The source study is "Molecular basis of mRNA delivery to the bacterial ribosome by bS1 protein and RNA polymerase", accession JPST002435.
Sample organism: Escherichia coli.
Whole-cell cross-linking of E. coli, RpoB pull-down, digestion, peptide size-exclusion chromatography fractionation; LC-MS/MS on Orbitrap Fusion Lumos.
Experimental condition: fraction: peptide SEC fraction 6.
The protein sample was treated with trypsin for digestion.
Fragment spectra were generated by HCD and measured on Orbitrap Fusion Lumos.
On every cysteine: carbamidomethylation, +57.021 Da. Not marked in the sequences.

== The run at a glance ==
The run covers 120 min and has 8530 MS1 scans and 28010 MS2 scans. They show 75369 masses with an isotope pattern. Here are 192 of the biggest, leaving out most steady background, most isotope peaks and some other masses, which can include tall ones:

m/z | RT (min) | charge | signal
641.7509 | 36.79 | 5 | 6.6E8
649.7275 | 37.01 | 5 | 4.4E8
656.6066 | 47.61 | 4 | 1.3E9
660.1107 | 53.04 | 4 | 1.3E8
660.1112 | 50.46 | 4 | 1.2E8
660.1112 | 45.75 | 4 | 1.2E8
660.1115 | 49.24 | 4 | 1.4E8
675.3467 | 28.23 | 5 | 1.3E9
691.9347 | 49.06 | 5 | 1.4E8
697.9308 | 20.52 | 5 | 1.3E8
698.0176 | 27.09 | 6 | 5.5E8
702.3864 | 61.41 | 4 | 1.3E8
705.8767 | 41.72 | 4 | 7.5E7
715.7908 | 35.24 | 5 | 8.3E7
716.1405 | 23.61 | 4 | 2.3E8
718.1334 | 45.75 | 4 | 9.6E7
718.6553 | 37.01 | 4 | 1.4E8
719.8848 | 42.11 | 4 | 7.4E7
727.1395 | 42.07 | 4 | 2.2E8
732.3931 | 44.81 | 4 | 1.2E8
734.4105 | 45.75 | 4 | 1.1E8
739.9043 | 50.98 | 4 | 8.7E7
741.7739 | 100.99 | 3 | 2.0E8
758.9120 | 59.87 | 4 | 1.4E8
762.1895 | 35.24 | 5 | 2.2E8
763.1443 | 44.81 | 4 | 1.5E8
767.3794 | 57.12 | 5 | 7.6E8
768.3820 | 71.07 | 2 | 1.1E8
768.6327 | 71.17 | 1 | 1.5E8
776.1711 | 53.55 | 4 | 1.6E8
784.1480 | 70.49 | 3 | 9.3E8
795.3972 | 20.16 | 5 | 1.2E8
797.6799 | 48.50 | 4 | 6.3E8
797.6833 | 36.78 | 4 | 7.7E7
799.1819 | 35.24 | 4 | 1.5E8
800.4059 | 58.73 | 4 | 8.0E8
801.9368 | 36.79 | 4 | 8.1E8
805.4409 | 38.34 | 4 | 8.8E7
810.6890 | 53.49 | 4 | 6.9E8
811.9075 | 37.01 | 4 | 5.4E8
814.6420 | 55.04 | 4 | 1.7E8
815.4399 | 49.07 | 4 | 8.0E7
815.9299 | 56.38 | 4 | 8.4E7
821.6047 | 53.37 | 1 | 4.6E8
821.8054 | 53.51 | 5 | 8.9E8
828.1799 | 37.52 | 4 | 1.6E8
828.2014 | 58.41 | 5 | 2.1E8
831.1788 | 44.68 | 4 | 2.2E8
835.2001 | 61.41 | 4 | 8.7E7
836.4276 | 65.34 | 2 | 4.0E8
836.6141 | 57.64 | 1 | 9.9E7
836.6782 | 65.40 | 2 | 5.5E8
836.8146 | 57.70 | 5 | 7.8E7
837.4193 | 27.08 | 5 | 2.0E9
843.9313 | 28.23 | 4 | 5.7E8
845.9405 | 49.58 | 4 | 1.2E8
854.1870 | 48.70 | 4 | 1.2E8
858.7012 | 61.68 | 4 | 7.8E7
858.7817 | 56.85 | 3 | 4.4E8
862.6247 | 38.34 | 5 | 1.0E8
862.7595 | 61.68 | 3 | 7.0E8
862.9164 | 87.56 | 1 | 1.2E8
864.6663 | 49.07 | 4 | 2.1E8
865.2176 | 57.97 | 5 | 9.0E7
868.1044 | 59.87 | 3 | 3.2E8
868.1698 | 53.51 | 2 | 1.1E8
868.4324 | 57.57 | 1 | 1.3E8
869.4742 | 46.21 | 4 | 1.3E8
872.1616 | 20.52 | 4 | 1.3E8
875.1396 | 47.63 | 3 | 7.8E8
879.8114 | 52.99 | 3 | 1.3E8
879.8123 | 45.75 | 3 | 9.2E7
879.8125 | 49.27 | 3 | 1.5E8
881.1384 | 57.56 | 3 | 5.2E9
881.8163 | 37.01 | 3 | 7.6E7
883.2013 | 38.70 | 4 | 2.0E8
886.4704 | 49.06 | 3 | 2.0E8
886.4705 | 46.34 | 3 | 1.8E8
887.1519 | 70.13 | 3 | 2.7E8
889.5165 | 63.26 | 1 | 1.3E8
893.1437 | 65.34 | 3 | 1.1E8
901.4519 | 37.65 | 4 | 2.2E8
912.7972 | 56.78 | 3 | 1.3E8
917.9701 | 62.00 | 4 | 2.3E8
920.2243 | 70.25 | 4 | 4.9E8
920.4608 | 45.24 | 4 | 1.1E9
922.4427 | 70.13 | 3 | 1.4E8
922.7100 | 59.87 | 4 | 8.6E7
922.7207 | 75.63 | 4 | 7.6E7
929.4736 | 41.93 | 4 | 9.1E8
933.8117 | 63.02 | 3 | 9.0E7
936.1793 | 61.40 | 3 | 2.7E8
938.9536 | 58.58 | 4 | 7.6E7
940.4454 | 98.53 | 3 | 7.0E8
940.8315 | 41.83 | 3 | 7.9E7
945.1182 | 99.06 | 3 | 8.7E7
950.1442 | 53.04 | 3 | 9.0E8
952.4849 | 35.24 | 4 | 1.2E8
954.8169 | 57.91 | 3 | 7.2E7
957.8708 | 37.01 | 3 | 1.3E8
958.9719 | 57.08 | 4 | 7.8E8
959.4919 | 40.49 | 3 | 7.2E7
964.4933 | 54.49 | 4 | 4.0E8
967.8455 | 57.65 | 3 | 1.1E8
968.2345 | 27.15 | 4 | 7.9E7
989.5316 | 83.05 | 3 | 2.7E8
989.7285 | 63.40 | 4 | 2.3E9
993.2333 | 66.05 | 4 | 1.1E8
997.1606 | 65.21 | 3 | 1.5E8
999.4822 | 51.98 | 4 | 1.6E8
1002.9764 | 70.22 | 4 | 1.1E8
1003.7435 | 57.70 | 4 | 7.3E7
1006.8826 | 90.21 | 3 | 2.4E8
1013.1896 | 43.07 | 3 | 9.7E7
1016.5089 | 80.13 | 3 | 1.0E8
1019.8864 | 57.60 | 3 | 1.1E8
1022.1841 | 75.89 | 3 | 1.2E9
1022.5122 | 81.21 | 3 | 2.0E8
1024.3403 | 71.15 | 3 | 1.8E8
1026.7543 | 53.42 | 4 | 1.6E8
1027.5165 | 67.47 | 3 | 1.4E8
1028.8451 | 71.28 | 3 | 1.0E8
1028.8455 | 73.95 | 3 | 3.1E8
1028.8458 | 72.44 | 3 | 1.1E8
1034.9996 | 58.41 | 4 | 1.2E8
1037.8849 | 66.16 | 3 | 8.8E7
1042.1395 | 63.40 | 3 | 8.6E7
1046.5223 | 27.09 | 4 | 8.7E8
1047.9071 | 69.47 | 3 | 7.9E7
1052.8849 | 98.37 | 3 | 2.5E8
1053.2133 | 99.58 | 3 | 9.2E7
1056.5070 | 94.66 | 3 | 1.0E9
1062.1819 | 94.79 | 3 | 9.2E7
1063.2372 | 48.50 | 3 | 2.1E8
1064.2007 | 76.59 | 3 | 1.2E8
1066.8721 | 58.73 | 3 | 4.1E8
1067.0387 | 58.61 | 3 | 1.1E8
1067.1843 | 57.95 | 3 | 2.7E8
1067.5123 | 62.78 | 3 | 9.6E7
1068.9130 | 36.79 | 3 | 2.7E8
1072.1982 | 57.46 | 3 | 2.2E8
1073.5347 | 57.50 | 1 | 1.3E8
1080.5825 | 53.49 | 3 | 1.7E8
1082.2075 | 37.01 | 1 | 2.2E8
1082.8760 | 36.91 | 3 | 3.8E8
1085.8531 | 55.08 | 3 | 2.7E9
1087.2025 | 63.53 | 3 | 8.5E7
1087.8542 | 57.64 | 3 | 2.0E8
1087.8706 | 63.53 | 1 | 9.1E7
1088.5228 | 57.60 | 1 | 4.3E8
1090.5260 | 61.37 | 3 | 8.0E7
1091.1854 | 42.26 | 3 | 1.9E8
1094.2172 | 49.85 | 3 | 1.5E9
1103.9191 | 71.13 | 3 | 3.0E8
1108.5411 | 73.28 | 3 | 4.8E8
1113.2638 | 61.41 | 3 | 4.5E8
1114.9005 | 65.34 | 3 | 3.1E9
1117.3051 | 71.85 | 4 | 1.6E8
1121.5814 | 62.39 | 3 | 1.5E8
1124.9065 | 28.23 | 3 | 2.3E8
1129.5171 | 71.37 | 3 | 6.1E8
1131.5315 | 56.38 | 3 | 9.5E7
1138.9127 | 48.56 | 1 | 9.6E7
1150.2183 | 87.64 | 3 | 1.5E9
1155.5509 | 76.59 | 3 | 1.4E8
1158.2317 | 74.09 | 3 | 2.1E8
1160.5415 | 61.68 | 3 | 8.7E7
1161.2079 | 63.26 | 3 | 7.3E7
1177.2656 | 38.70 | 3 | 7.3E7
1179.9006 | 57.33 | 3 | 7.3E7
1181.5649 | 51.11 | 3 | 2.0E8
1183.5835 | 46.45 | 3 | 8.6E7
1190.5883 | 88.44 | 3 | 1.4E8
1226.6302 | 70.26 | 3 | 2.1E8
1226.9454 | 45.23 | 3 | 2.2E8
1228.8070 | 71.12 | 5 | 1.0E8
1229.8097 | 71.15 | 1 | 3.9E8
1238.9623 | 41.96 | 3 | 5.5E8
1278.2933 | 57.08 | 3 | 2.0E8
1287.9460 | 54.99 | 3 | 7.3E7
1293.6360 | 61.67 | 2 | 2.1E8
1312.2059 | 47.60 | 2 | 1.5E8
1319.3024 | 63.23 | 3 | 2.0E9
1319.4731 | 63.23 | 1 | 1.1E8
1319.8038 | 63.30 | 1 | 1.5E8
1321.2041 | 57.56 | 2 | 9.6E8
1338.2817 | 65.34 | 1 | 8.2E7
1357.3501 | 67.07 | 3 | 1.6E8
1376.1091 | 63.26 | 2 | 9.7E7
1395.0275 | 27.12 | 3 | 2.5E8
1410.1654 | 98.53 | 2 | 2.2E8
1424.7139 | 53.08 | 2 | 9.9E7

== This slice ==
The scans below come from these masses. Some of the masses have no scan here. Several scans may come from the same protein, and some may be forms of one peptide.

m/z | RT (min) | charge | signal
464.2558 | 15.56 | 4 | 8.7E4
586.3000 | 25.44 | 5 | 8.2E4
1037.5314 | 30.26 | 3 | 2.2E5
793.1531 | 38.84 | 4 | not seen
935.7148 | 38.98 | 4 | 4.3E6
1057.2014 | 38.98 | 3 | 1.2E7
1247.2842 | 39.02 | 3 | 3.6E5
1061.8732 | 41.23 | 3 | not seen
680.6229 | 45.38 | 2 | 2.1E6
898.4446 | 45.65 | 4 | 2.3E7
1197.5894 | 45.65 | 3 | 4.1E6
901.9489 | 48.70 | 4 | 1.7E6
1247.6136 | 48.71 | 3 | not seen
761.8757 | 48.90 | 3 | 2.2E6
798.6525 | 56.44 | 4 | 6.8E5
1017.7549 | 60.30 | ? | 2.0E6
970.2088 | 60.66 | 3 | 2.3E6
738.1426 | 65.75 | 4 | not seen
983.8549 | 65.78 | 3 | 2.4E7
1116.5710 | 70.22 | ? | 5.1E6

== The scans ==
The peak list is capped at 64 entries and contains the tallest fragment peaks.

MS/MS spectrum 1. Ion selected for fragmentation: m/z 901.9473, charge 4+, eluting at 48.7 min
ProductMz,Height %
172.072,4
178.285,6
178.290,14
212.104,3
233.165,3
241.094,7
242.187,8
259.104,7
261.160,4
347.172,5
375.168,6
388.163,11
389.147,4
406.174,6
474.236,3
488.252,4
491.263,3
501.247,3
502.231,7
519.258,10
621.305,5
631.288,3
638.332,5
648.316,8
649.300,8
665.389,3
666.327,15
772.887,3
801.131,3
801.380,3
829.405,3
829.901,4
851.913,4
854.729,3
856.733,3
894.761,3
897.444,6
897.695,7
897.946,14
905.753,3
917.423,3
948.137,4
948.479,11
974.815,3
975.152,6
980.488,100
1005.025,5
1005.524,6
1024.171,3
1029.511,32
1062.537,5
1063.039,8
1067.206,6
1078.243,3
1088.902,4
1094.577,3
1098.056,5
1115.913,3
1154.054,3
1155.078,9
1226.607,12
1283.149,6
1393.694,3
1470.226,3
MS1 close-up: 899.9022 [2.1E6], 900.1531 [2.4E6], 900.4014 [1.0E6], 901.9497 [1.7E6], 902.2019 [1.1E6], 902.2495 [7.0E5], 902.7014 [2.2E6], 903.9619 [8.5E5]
Top hit: NGSFLFPGGYIE(+14.02)NADLSSYRPITSHSDEYLIK
P(correct): 0.40
Next best: something unlisted (prob. 0.60)
What each peak is:
172.072 b2
212.104 int(PGG)
233.165 int(FL-CO)
241.094 b3-H2O
242.187 y2-H2O
259.104 b3
261.160 int(FL)
375.168 int(PGGY)
388.163 b4-H2O
389.147 b4-NH3
406.174 b4
488.252 int(PGGYI)
491.263 a5
501.247 b5-H2O
502.231 b5-NH3
519.258 b5
638.332 a6
648.316 b6-H2O
649.300 b6-NH3
665.389 y5
666.327 b6
897.444 p-H2O 4+
897.695 p-NH3 4+
897.946 p-NH3 4+ isotope
948.137 y25 3+
948.479 y16 2+
980.488 y26 3+
1005.025 y17 2+
1005.524 y17 2+ isotope
1029.511 y27 3+
1062.537 y18 2+
1063.039 y18 2+ isotope
1067.206 y28 3+
1098.056 y19 2+
1155.078 y20 2+
1226.607 y21 2+
1283.149 y22 2+
1470.226 y26 2+

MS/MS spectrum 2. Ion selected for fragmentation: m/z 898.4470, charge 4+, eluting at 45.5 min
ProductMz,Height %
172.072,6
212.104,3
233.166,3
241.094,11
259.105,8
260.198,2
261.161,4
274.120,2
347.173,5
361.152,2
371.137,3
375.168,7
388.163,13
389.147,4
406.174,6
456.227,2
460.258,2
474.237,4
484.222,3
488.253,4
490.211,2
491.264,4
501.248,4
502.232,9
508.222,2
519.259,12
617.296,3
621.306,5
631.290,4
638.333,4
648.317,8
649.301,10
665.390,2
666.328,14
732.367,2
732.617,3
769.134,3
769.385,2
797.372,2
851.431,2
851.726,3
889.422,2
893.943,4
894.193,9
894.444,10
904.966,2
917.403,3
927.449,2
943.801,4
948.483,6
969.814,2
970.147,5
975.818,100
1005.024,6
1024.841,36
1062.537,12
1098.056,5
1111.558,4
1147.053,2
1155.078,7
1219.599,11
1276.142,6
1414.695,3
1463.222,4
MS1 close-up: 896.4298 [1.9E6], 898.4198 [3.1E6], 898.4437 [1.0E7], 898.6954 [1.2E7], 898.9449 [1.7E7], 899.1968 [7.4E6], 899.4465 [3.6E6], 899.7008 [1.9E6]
Top hit: NGSFLFPGGYIENADLSSYRPITSHSDEYLIK
P(correct): 0.99
What each peak is:
172.072 b2
212.104 int(PGG)
233.166 int(FL-CO)
241.094 b3-H2O
259.105 b3
260.198 y2
261.161 int(FL)
375.168 int(PGGY)
388.163 b4-H2O
389.147 b4-NH3
406.174 b4
488.253 int(PGGYI)
491.264 a5
501.248 b5-H2O
502.232 b5-NH3
519.259 b5
617.296 int(PGGYIE)
638.333 a6
648.317 b6-H2O
649.301 b6-NH3
665.390 y5
666.328 b6
732.367 y19 3+
893.943 p-H2O 4+
894.193 p-NH3 4+
894.444 p-NH3 4+ isotope
904.966 y15 2+
948.483 y16 2+
975.818 y26 3+
1005.024 y17 2+
1024.841 y27 3+
1062.537 y18 2+
1098.056 y19 2+
1111.558 y29 3+
1155.078 y20 2+
1219.599 y21 2+
1276.142 y22 2+
1414.695 y25 2+
1463.222 y26 2+

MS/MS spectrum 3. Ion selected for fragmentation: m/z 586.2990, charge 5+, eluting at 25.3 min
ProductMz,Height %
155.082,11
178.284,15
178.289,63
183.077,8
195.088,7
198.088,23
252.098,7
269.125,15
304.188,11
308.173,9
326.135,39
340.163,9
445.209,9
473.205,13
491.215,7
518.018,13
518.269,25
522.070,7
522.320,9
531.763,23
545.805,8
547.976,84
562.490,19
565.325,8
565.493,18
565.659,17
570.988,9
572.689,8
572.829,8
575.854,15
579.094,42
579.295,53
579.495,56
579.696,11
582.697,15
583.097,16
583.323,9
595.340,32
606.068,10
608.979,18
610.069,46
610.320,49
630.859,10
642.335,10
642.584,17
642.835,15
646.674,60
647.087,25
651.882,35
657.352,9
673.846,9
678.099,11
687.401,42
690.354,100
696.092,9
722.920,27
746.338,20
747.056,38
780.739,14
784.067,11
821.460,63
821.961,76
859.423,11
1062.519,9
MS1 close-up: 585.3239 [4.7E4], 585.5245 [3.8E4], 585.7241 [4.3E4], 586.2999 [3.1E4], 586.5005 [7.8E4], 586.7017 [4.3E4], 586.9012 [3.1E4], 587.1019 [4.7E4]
Top hit: EAE(+14.02)FPTGIMLEQHAIAIPHCEAIHAK
P(correct): 0.30
Next best: E(+14.02)AEFPTGIMLEQHAIAIPHCEAIHAK (prob. 0.10); something unlisted (prob. 0.60)
Same sequence; the site is what is uncertain.
What each peak is for the leading candidate:
183.077 b2-H2O
326.135 b3-H2O
473.205 b4-H2O
491.215 b4
531.763 y9 2+
579.295 y10-H2O 2+
582.697 p-H2O 5+
608.979 y16 3+
646.674 y17 3+
690.354 y18 3+
746.338 b7
747.056 y20 3+
780.739 y21 3+
859.423 b8
1062.519 y9

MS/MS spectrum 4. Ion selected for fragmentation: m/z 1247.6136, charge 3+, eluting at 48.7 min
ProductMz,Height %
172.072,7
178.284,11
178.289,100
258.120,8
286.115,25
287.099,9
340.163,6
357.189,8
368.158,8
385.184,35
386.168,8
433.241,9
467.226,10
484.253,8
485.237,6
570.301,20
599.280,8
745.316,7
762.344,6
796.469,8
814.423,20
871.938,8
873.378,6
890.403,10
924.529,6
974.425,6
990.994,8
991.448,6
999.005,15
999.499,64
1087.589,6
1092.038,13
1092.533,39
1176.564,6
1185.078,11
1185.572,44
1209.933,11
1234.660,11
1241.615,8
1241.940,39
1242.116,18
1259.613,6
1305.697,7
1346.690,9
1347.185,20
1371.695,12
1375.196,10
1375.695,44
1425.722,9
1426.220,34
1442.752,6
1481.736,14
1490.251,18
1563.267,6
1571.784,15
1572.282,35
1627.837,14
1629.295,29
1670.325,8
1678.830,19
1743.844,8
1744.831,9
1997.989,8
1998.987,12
Top hit: NGNVVDYQTGPIIWGEPGTN(+0.98)GQHAFYQLIHQGTK
P(correct): 0.99
What each peak is:
172.072 b2
258.120 a3
286.115 b3
357.189 a4
368.158 b4-NH3
385.184 b4
433.241 y4
467.226 b5-NH3
484.253 b5
570.301 y5
599.280 b6
745.316 b7-NH3
762.344 b7
796.469 y7
814.423 y14 2+
871.938 y15 2+
873.378 b8-NH3
890.403 b8
924.529 y8
974.425 b9-NH3
990.994 y18-NH3 2+
991.448 b9
999.499 y18 2+
1087.589 y9
1092.533 y20 2+
1176.564 y21-H2O 2+
1185.572 y21 2+
1234.660 y10
1241.615 p-H2O 3+
1241.940 p-NH3 3+
1242.116 y22 2+
1305.697 y11
1347.185 y24 2+
1371.695 b13
1375.695 y25 2+
1425.722 y12-NH3
1426.220 y26 2+
1442.752 y12
1481.736 y27-NH3 2+
1490.251 y27 2+
1563.267 y28-NH3 2+
1571.784 y28 2+
1572.282 y28 2+ isotope
1627.837 y14
1629.295 y29 2+
1670.325 y30-NH3 2+
1678.830 y30 2+
1743.844 b16
1997.989 y18
1998.987 y18 isotope

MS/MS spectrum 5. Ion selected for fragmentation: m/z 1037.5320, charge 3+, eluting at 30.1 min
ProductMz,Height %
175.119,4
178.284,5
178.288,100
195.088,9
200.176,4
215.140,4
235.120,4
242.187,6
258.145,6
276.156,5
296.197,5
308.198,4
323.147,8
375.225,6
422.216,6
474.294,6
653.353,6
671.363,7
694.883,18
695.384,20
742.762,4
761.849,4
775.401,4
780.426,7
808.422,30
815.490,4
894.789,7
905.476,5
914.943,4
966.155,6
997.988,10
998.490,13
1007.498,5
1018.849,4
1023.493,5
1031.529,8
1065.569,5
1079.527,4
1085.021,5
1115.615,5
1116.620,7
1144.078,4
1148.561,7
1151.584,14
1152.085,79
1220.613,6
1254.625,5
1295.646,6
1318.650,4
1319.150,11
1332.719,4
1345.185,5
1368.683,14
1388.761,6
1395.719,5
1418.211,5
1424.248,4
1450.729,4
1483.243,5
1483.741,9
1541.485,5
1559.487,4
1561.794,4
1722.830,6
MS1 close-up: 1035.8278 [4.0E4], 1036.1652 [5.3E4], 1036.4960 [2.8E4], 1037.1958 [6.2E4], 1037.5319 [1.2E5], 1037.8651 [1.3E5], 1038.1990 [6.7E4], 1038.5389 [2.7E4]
Top hit: LTVDELHPPIPGYECPPNHQLVEVVEK picked at isotope +1
P(correct): 0.75
Next best: LTVDELHPPIPGYECPPN(+0.98)HQLVEVVEK (prob. 0.05); something unlisted (prob. 0.20)
The 1 Da shift has two readings: isotope or deamidation.
What each peak is for the leading candidate:
215.140 b2
258.145 y2-H2O
276.156 y2
296.197 b3-H2O
308.198 int(PPI)
375.225 y3
474.294 y4
653.353 b6-H2O
671.363 b6
694.883 y12 2+
695.384 y12 2+ isotope
780.426 a7
808.422 b7
815.490 y7
905.476 b8
997.988 y17 2+
998.490 y17 2+ isotope
1031.529 p-NH3 3+
1115.615 b10
1116.620 b10 isotope
1151.584 y20 2+
1152.085 y20 2+ isotope
1318.650 b23 2+
1319.150 b23 2+ isotope
1388.761 y12
1561.794 b14

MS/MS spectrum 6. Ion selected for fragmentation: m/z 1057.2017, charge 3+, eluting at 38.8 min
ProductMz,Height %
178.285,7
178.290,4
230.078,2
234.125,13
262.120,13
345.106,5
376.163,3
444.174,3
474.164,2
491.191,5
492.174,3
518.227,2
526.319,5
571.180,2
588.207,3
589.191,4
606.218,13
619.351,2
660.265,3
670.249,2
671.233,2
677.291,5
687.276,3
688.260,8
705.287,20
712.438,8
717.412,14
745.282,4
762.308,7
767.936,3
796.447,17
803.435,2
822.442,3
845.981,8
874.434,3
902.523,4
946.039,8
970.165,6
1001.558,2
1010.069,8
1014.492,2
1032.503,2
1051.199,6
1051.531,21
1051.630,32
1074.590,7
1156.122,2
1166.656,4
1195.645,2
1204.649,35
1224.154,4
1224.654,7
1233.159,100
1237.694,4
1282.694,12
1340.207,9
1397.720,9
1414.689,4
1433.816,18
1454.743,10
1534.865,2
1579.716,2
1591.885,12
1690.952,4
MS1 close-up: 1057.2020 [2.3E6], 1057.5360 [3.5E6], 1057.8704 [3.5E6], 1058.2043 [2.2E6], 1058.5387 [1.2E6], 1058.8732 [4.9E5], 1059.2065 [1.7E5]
Top hit: NFNDDVGPYEQSLVGTPVADPNKPLEVVR
P(correct): 0.99
What each peak is:
230.078 int(ND)
234.125 a2
262.120 b2
345.106 int(NDD)
376.163 b3
444.174 int(NDDV)
474.164 b4-NH3
491.191 b4
492.174 int(FNDD)
518.227 int(PYEQ)
526.319 y9 2+
588.207 b5-H2O
589.191 b5-NH3
606.218 b5
619.351 y11 2+
677.291 a6
687.276 b6-H2O
688.260 b6-NH3
705.287 b6
712.438 y6
717.412 y13 2+
745.282 b7-NH3
762.308 b7
767.936 y14 2+
796.447 y15 2+
845.981 y16 2+
902.523 y17 2+
946.039 y18 2+
970.165 y27 3+
1001.558 y19-NH3 2+
1010.069 y19 2+
1051.199 p-H2O 3+
1051.531 p-NH3 3+
1051.630 y9
1074.590 y20 2+
1156.122 y21 2+
1166.656 y10
1195.645 y22-H2O 2+
1204.649 y22 2+
1224.154 y23-H2O 2+
1224.654 y23-NH3 2+
1233.159 y23 2+
1237.694 y11
1282.694 y24 2+
1340.207 y25 2+
1397.720 y26 2+
1433.816 y13
1454.743 y27 2+
1534.865 y14
1591.885 y15
1690.952 y16

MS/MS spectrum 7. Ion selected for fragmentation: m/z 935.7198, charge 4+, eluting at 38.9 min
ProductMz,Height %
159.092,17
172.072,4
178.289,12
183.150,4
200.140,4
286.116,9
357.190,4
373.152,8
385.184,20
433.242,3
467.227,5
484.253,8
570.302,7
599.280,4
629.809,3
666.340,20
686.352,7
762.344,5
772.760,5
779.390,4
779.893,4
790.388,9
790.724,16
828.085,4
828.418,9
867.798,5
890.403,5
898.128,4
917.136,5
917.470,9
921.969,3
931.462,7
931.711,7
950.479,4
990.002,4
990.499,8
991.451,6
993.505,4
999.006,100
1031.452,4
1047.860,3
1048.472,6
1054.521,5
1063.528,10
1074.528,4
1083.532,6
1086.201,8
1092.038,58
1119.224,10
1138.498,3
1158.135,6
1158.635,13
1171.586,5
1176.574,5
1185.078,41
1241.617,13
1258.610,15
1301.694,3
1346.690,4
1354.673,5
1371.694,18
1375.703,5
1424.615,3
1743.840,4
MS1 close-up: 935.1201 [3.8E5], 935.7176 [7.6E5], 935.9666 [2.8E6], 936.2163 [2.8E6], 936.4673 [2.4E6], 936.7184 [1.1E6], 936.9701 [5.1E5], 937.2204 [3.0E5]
Relative to scan 4, this peptide measures about 0.97 Da lighter. The peaks in common include that scan's b6, b7, b8, b9, b13, b16, y4 and y5. Moved by the same mass, divided by the ion's charge: that scan's y18 2+ to 999.006, y20 2+ to 1092.038, y21 2+ to 1185.078, y22 2+ to 1241.617, y24 2+ to 1346.690.
Top hit: NGNVVDYQTGPIIWGEPGTNGQHAFYQLIHQGTK
P(correct): 0.99
What each peak is:
159.092 immonium W
172.072 b2
286.116 b3
357.190 a4
373.152 int(WGE)
385.184 b4
433.242 y4
467.227 b5-NH3
484.253 b5
570.302 y5
599.280 b6
666.340 y18 3+
762.344 b7
790.388 y21 3+
790.724 y21 3+ isotope
828.085 y22 3+
828.418 y22 3+ isotope
890.403 b8
898.128 y24 3+
917.136 y25 3+
917.470 y25 3+ isotope
921.969 y16 2+
931.462 p-NH3 4+
931.711 p-NH3 4+ isotope
950.479 y17 2+
990.002 y18-H2O 2+
990.499 y18-NH3 2+
991.451 b9
993.505 y27 3+
999.006 y18 2+
1031.452 b10-NH3
1047.860 y28 3+
1048.472 b10
1054.521 y19-H2O 2+
1063.528 y19 2+
1083.532 y20-NH3 2+
1086.201 y29 3+
1092.038 y20 2+
1119.224 y30 3+
1176.574 y21-NH3 2+
1185.078 y21 2+
1241.617 y22 2+
1258.610 b12
1346.690 y24 2+
1354.673 b13-NH3
1371.694 b13
1743.840 b16

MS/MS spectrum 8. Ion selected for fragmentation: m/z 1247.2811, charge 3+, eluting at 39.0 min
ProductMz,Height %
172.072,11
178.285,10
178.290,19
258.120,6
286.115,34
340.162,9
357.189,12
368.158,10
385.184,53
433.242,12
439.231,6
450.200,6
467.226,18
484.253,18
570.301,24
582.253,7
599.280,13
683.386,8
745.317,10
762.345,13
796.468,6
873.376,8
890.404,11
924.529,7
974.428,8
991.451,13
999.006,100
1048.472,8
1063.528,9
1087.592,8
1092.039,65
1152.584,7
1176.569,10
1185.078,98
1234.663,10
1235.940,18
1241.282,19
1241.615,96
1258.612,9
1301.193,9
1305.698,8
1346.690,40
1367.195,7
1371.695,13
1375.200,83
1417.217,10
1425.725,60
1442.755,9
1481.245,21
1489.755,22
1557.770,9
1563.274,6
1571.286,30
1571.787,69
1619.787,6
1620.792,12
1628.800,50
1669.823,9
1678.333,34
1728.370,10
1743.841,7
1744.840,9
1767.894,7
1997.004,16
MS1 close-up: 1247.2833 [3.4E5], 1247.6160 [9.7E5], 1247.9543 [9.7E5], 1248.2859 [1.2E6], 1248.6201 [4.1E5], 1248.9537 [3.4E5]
The same neutral mass as scan 7, at another charge and at about the same time. Shared peaks include scan 7's y4, y5, y18 2+, y19 2+, y20 2+, y21 2+, y22 2+ and y24 2+.
Top hit: NGNVVDYQTGPIIWGEPGTNGQHAFYQLIHQGTK
P(correct): 0.99
What each peak is:
172.072 b2
258.120 a3
286.115 b3
357.189 a4
368.158 b4-NH3
385.184 b4
433.242 y4
450.200 int(YQTG)
467.226 b5-NH3
484.253 b5
570.301 y5
582.253 b6-NH3
599.280 b6
683.386 y6
745.317 b7-NH3
762.345 b7
796.468 y7
873.376 b8-NH3
890.404 b8
924.529 y8
974.428 b9-NH3
991.451 b9
999.006 y18 2+
1048.472 b10
1063.528 y19 2+
1087.592 y9
1092.039 y20 2+
1176.569 y21-NH3 2+
1185.078 y21 2+
1234.663 y10
1241.282 p-H2O 3+
1241.615 y22 2+
1258.612 b12
1305.698 y11
1346.690 y24 2+
1371.695 b13
1375.200 y25 2+
1417.217 y26-NH3 2+
1425.725 y26 2+
1442.755 y12
1481.245 y27-NH3 2+
1489.755 y27 2+
1557.770 b14
1571.286 y28 2+
1571.787 y28 2+ isotope
1619.787 y29-H2O 2+
1628.800 y29 2+
1669.823 y30-NH3 2+
1678.333 y30 2+
1743.841 b16
1744.840 b16 isotope
1997.004 y18

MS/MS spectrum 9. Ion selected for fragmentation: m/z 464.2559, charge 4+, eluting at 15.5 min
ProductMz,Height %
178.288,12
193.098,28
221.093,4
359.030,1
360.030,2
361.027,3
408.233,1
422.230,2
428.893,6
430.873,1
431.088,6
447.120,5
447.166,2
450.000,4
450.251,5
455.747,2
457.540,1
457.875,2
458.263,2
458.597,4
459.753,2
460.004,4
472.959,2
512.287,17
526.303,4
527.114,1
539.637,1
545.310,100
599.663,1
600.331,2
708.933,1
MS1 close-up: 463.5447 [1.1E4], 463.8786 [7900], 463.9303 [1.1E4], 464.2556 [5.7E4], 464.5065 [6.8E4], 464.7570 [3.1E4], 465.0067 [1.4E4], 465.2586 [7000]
Top hit: not identified

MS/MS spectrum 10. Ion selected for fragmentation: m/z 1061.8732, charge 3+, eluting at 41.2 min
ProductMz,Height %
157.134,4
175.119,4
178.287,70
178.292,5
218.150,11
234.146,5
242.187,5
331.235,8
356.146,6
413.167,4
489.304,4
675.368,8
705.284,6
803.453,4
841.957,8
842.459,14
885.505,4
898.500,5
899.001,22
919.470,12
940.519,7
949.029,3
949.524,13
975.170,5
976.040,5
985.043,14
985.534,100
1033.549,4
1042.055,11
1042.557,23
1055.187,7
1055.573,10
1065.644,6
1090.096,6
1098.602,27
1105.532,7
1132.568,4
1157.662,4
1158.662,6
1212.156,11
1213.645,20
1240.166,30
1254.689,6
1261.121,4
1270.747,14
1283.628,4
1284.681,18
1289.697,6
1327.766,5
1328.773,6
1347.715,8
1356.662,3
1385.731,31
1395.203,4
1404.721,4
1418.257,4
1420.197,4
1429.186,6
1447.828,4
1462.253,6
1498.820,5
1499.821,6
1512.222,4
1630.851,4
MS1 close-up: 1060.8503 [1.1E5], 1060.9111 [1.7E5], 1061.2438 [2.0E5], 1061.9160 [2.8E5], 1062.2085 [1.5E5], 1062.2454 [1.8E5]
Top hit: NFNDDVGPYEQSLVGTPVADPNKPLE(+14.02)VVR
P(correct): 0.30
Next best: NFNDDVGPYEQSLVGTPVADPNK(+14.02)PLEVVR (prob. 0.05); something unlisted (prob. 0.65)
Same sequence; the site is what is uncertain.
What each peak is for the leading candidate:
175.119 y1
705.284 b6
803.453 y15 2+
1065.644 y9
1240.166 y23 2+
1289.697 y24 2+
1404.721 y26 2+
1447.828 y13

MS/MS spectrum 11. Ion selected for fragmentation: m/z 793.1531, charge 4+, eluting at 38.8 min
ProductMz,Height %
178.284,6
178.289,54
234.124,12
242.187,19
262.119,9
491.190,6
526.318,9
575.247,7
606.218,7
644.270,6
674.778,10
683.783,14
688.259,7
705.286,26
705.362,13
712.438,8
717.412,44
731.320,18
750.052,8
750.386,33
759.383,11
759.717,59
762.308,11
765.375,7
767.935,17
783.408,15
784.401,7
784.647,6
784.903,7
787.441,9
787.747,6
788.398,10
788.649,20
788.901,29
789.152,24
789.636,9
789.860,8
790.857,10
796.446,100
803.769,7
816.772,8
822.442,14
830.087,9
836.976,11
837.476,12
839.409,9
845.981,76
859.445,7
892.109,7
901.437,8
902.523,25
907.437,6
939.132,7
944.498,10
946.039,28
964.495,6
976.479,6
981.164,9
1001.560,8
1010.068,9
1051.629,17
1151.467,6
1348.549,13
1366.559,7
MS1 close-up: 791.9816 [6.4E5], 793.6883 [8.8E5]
Same neutral mass as scan 6, at another charge and at about the same time. Recurring here: that scan's y9 2+, y13 2+, y14 2+, y15 2+, y16 2+, y17 2+, y18 2+ and y19 2+.
Top hit: NFNDDVGPYEQSLVGTPVADPNKPLEVVR
P(correct): 0.99
What each peak is:
234.124 a2
262.119 b2
491.190 b4
526.318 y9 2+
606.218 b5
688.259 b6-NH3
705.286 b6
712.438 y6
717.412 y13 2+
762.308 b7
767.935 y14 2+
787.441 y15-H2O 2+
788.649 p-H2O 4+
788.901 p-NH3 4+
789.152 p-NH3 4+ isotope
796.446 y15 2+
822.442 y23 3+
836.976 y16-H2O 2+
837.476 y16-H2O 2+ isotope
845.981 y16 2+
902.523 y17 2+
946.039 y18 2+
1001.560 y19-NH3 2+
1010.068 y19 2+
1051.629 y9
1151.467 b10
1348.549 b12-H2O
1366.559 b12

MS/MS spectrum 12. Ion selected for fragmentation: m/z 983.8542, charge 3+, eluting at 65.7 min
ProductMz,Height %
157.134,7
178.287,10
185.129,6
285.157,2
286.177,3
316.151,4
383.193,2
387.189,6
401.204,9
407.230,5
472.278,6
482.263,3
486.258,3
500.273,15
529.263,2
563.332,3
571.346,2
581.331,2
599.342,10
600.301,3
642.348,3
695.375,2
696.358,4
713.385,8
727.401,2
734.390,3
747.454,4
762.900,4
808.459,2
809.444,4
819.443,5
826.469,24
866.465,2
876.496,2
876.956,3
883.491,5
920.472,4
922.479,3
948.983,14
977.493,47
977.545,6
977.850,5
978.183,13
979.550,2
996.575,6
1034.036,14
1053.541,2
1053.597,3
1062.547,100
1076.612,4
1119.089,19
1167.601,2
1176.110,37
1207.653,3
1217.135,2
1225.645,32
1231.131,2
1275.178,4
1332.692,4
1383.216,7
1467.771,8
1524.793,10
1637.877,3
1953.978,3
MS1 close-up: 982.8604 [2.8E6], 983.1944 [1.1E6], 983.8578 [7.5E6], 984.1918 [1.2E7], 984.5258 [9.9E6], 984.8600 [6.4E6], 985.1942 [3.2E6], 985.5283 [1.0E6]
Top hit: AITDVVNIGIGGSDLGPYMVTEALRPYK
P(correct): 0.99
What each peak is:
157.134 a2
185.129 b2
285.157 int(NIG)
286.177 b3
316.151 int(TDV)
383.193 b4-H2O
401.204 b4
407.230 y3
472.278 a5
482.263 b5-H2O
500.273 b5
563.332 y4
571.346 a6
581.331 b6-H2O
599.342 b6
695.375 b7-H2O
696.358 b7-NH3
713.385 b7
734.390 y12 2+
747.454 y6
762.900 y13 2+
808.459 b8-H2O
809.444 b8-NH3
819.443 y14 2+
826.469 b8
866.465 b9-NH3
876.496 y7
876.956 y15 2+
883.491 b9
920.472 y16 2+
922.479 y26 3+
948.983 y17 2+
977.493 y18 2+
977.545 y8
977.850 p-H2O 3+
978.183 p-NH3 3+
979.550 b10-NH3
996.575 b10
1034.036 y19 2+
1053.541 y20-H2O 2+
1053.597 b11
1062.547 y20 2+
1076.612 y9
1119.089 y21 2+
1167.601 y22-NH3 2+
1176.110 y22 2+
1207.653 y10
1217.135 y23-NH3 2+
1225.645 y23 2+
1275.178 y24 2+
1332.692 y25 2+
1383.216 y26 2+
1467.771 y12
1524.793 y13
1637.877 y14
1953.978 y18

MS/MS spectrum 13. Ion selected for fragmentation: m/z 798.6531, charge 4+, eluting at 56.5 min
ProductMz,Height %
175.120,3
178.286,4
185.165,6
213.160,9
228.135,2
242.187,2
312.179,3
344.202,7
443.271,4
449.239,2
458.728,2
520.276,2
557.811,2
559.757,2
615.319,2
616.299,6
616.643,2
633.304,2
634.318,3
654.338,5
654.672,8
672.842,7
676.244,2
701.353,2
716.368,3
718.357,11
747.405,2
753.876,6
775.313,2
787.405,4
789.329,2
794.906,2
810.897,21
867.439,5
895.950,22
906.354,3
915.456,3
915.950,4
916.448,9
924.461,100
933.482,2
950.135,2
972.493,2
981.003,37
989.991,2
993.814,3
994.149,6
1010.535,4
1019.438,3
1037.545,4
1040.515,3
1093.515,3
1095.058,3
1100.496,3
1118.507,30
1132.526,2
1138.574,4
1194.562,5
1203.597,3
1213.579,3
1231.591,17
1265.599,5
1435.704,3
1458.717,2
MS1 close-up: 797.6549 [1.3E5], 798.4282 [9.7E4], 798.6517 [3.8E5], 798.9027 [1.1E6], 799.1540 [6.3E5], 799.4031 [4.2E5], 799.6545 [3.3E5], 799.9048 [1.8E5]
Top hit: VLMVGDTAESDILGGINAGLATCWLNAHHR
P(correct): 0.99
What each peak is:
175.120 y1
185.165 a2
213.160 b2
228.135 int(IN)
312.179 y2
344.202 b3
443.271 b4
449.239 y3
458.728 y7-NH3 2+
520.276 y4
615.319 b6
616.643 y17 3+
633.304 y10 2+
634.318 y5
654.338 y18 3+
654.672 y18 3+ isotope
716.368 b7
718.357 y12 2+
747.405 y6
753.876 y13 2+
787.405 b8
810.897 y14 2+
867.439 y15 2+
895.950 y16 2+
915.456 y17-H2O 2+
915.950 y17-NH3 2+
916.448 b9
924.461 y17 2+
933.482 y7
950.135 y27 3+
972.493 y18-NH3 2+
981.003 y18 2+
993.814 y28 3+
994.149 y28 3+ isotope
1037.545 y19 2+
1093.515 y8
1095.058 y20 2+
1100.496 b11-H2O
1118.507 b11
1138.574 y21 2+
1194.562 y9
1203.597 a12
1213.579 b12-H2O
1231.591 b12
1265.599 y10
1435.704 y12
1458.717 b15

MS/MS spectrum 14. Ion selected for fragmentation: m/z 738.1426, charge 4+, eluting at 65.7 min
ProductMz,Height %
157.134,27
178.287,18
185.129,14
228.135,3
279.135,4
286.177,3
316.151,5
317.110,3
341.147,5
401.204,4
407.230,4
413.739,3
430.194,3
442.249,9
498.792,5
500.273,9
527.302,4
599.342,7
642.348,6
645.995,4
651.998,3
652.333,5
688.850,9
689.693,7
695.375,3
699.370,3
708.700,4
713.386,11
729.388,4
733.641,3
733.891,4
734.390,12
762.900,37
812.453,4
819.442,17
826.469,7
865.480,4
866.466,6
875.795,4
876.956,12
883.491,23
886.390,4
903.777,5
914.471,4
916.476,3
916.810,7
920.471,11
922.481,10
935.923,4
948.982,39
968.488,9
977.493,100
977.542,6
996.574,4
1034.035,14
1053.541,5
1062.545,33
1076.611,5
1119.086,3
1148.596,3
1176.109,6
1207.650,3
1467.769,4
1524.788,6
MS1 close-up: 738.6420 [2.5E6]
The same neutral mass as scan 12, at another charge and at about the same time. Shared peaks include scan 12's y16 2+, y17 2+, y18 2+, y19 2+, y20 2+, y21 2+, y22 2+ and y26 3+.
Top hit: AITDVVNIGIGGSDLGPYMVTEALRPYK
P(correct): 0.99
What each peak is:
157.134 a2
185.129 b2
228.135 int(NI)
286.177 b3
316.151 int(TDV)
317.110 int(GGSD)
401.204 b4
407.230 y3
500.273 b5
599.342 b6
651.998 y18 3+
652.333 y18 3+ isotope
689.693 y19 3+
695.375 b7-H2O
708.700 y20 3+
713.386 b7
733.641 p-H2O 4+
733.891 p-NH3 4+
734.390 y12 2+
762.900 y13 2+
819.442 y14 2+
826.469 b8
865.480 b9-H2O
866.466 b9-NH3
876.956 y15 2+
883.491 b9
920.471 y16 2+
922.481 y26 3+
948.982 y17 2+
968.488 y18-H2O 2+
977.493 y18 2+
977.542 y8
996.574 b10
1034.035 y19 2+
1053.541 y20-H2O 2+
1062.545 y20 2+
1076.611 y9
1119.086 y21 2+
1176.109 y22 2+
1207.650 y10
1467.769 y12
1524.788 y13

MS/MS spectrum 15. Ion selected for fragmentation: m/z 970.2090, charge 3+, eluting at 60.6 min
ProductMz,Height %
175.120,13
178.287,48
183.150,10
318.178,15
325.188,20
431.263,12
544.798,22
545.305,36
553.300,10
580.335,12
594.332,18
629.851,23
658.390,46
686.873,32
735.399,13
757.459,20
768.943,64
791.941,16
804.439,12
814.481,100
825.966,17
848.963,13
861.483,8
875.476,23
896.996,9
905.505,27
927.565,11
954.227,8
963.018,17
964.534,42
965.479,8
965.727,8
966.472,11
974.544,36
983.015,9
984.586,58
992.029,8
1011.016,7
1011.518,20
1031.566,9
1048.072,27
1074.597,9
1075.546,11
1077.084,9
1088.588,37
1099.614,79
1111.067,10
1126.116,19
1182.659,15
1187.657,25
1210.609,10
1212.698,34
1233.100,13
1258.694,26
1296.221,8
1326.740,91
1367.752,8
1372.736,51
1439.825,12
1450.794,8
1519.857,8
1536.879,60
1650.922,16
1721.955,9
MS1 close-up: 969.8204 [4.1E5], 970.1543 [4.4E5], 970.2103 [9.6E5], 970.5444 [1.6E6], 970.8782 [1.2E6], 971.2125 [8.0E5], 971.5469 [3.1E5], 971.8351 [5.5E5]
Top hit: TPHIQNLAVGGVANPINLDGLGVLNLE(+14.02)R
P(correct): 0.90
What each peak is:
175.120 y1
318.178 y2
325.188 int(NPI)
431.263 y3
544.798 b11 2+
545.305 y4
553.300 int(PINLD)
594.332 b12 2+
629.851 b13 2+
658.390 y5
686.873 b14 2+
735.399 b15 2+
757.459 y6
768.943 y14 2+
791.941 b16 2+
804.439 b7
814.481 y7
825.966 y15 2+
848.963 b17 2+
861.483 y16 2+
875.476 b8
896.996 b18-NH3 2+
905.505 b18 2+
927.565 y8
963.018 b19 2+
964.534 p-NH3 3+
974.544 b9
983.015 b20-NH3 2+
984.586 y9
1031.566 b10
1048.072 b21 2+
1088.588 b11
1099.614 y10
1126.116 b23 2+
1182.659 b24 2+
1187.657 b12
1212.698 y11
1258.694 b13
1296.221 b26 2+
1326.740 y12
1367.752 b27 2+
1372.736 b14
1439.825 y13
1519.857 y14-NH3
1536.879 y14
1650.922 y15
1721.955 y16

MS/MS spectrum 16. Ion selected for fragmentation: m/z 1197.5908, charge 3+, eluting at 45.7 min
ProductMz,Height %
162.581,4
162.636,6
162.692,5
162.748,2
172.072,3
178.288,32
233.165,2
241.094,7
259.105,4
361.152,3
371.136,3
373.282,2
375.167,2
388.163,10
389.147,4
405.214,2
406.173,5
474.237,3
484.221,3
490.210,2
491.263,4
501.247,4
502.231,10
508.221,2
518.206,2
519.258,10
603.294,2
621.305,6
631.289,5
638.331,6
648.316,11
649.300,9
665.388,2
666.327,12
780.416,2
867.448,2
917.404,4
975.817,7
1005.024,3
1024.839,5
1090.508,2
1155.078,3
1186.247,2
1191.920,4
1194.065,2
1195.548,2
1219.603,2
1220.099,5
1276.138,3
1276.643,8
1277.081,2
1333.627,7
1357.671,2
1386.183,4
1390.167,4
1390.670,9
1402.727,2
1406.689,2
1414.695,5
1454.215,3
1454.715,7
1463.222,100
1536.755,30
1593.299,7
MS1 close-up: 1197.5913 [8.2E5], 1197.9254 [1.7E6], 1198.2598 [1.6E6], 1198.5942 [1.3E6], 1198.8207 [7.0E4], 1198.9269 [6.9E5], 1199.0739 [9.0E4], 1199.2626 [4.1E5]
The same neutral mass as scan 2, at another charge and at about the same time. Shared peaks include scan 2's b6, y5, y17 2+, y20 2+, y21 2+, y22 2+, y25 2+ and y26 2+.
Top hit: NGSFLFPGGYIENADLSSYRPITSHSDEYLIK
P(correct): 0.99
What each peak is:
172.072 b2
241.094 b3-H2O
259.105 b3
373.282 y3
375.167 int(PGGY)
388.163 b4-H2O
389.147 b4-NH3
405.214 int(GSFL)
406.173 b4
491.263 a5
501.247 b5-H2O
502.231 b5-NH3
519.258 b5
638.331 a6
648.316 b6-H2O
649.300 b6-NH3
665.388 y5
666.327 b6
780.416 y6
867.448 y7
1005.024 y17 2+
1155.078 y20 2+
1191.920 p-NH3 3+
1219.603 y21 2+
1220.099 y21 2+ isotope
1276.138 y22 2+
1357.671 y23 2+
1386.183 y24 2+
1402.727 y12
1414.695 y25 2+
1454.215 y26-H2O 2+
1454.715 y26-NH3 2+
1463.222 y26 2+
1536.755 y27 2+
1593.299 y28 2+

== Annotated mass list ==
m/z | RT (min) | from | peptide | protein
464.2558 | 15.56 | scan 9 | unassigned | -
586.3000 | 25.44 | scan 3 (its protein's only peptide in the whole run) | EAE(+14.02)FPTGIMLEQHAIAIPHCEAIHAK (only a guess) | gatA, if the peptide is right (rests on one peptide)
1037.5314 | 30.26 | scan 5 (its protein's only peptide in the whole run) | LTVDELHPPIPGYECPPNHQLVEVVEK picked at isotope +1 (uncertain) | argE, if the peptide is right (rests on one peptide)
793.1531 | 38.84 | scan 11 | NFNDDVGPYEQSLVGTPVADPNKPLEVVR | hybC
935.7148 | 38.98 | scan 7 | NGNVVDYQTGPIIWGEPGTNGQHAFYQLIHQGTK | pgi
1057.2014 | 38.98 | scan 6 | NFNDDVGPYEQSLVGTPVADPNKPLEVVR | hybC
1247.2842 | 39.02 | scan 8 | NGNVVDYQTGPIIWGEPGTNGQHAFYQLIHQGTK | pgi
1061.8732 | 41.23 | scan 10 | NFNDDVGPYEQSLVGTPVADPNKPLE(+14.02)VVR (only a guess) | hybC, if the peptide is right
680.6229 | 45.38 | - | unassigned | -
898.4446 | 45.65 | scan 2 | NGSFLFPGGYIENADLSSYRPITSHSDEYLIK | hybC
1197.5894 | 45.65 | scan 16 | NGSFLFPGGYIENADLSSYRPITSHSDEYLIK | hybC
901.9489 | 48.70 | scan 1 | NGSFLFPGGYIE(+14.02)NADLSSYRPITSHSDEYLIK (only a guess) | hybC, if the peptide is right
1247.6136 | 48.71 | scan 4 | NGNVVDYQTGPIIWGEPGTN(+0.98)GQHAFYQLIHQGTK | pgi
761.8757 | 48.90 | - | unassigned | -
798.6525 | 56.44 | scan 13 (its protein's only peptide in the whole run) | VLMVGDTAESDILGGINAGLATCWLNAHHR | yjjG (rests on one peptide)
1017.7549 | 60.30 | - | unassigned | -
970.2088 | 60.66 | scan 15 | TPHIQNLAVGGVANPINLDGLGVLNLE(+14.02)R | hybC
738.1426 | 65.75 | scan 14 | AITDVVNIGIGGSDLGPYMVTEALRPYK | pgi
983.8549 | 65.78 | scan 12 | AITDVVNIGIGGSDLGPYMVTEALRPYK | pgi
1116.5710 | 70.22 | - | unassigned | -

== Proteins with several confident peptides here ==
- Scans 2, 6, 11, 15 and 16: 3 peptides of Hydrogenase-2 large chain (hybC, P0ACE1). These scans cover residues 212-239, 294-325 and 510-538 of its 567 residues. Scans 1 and 10 may belong here too.
- Scans 4, 7, 8, 12 and 14: 2 peptides of Glucose-6-phosphate isomerase (pgi, P0A6T2). These scans cover residues 146-173 and 364-397 of its 549 residues.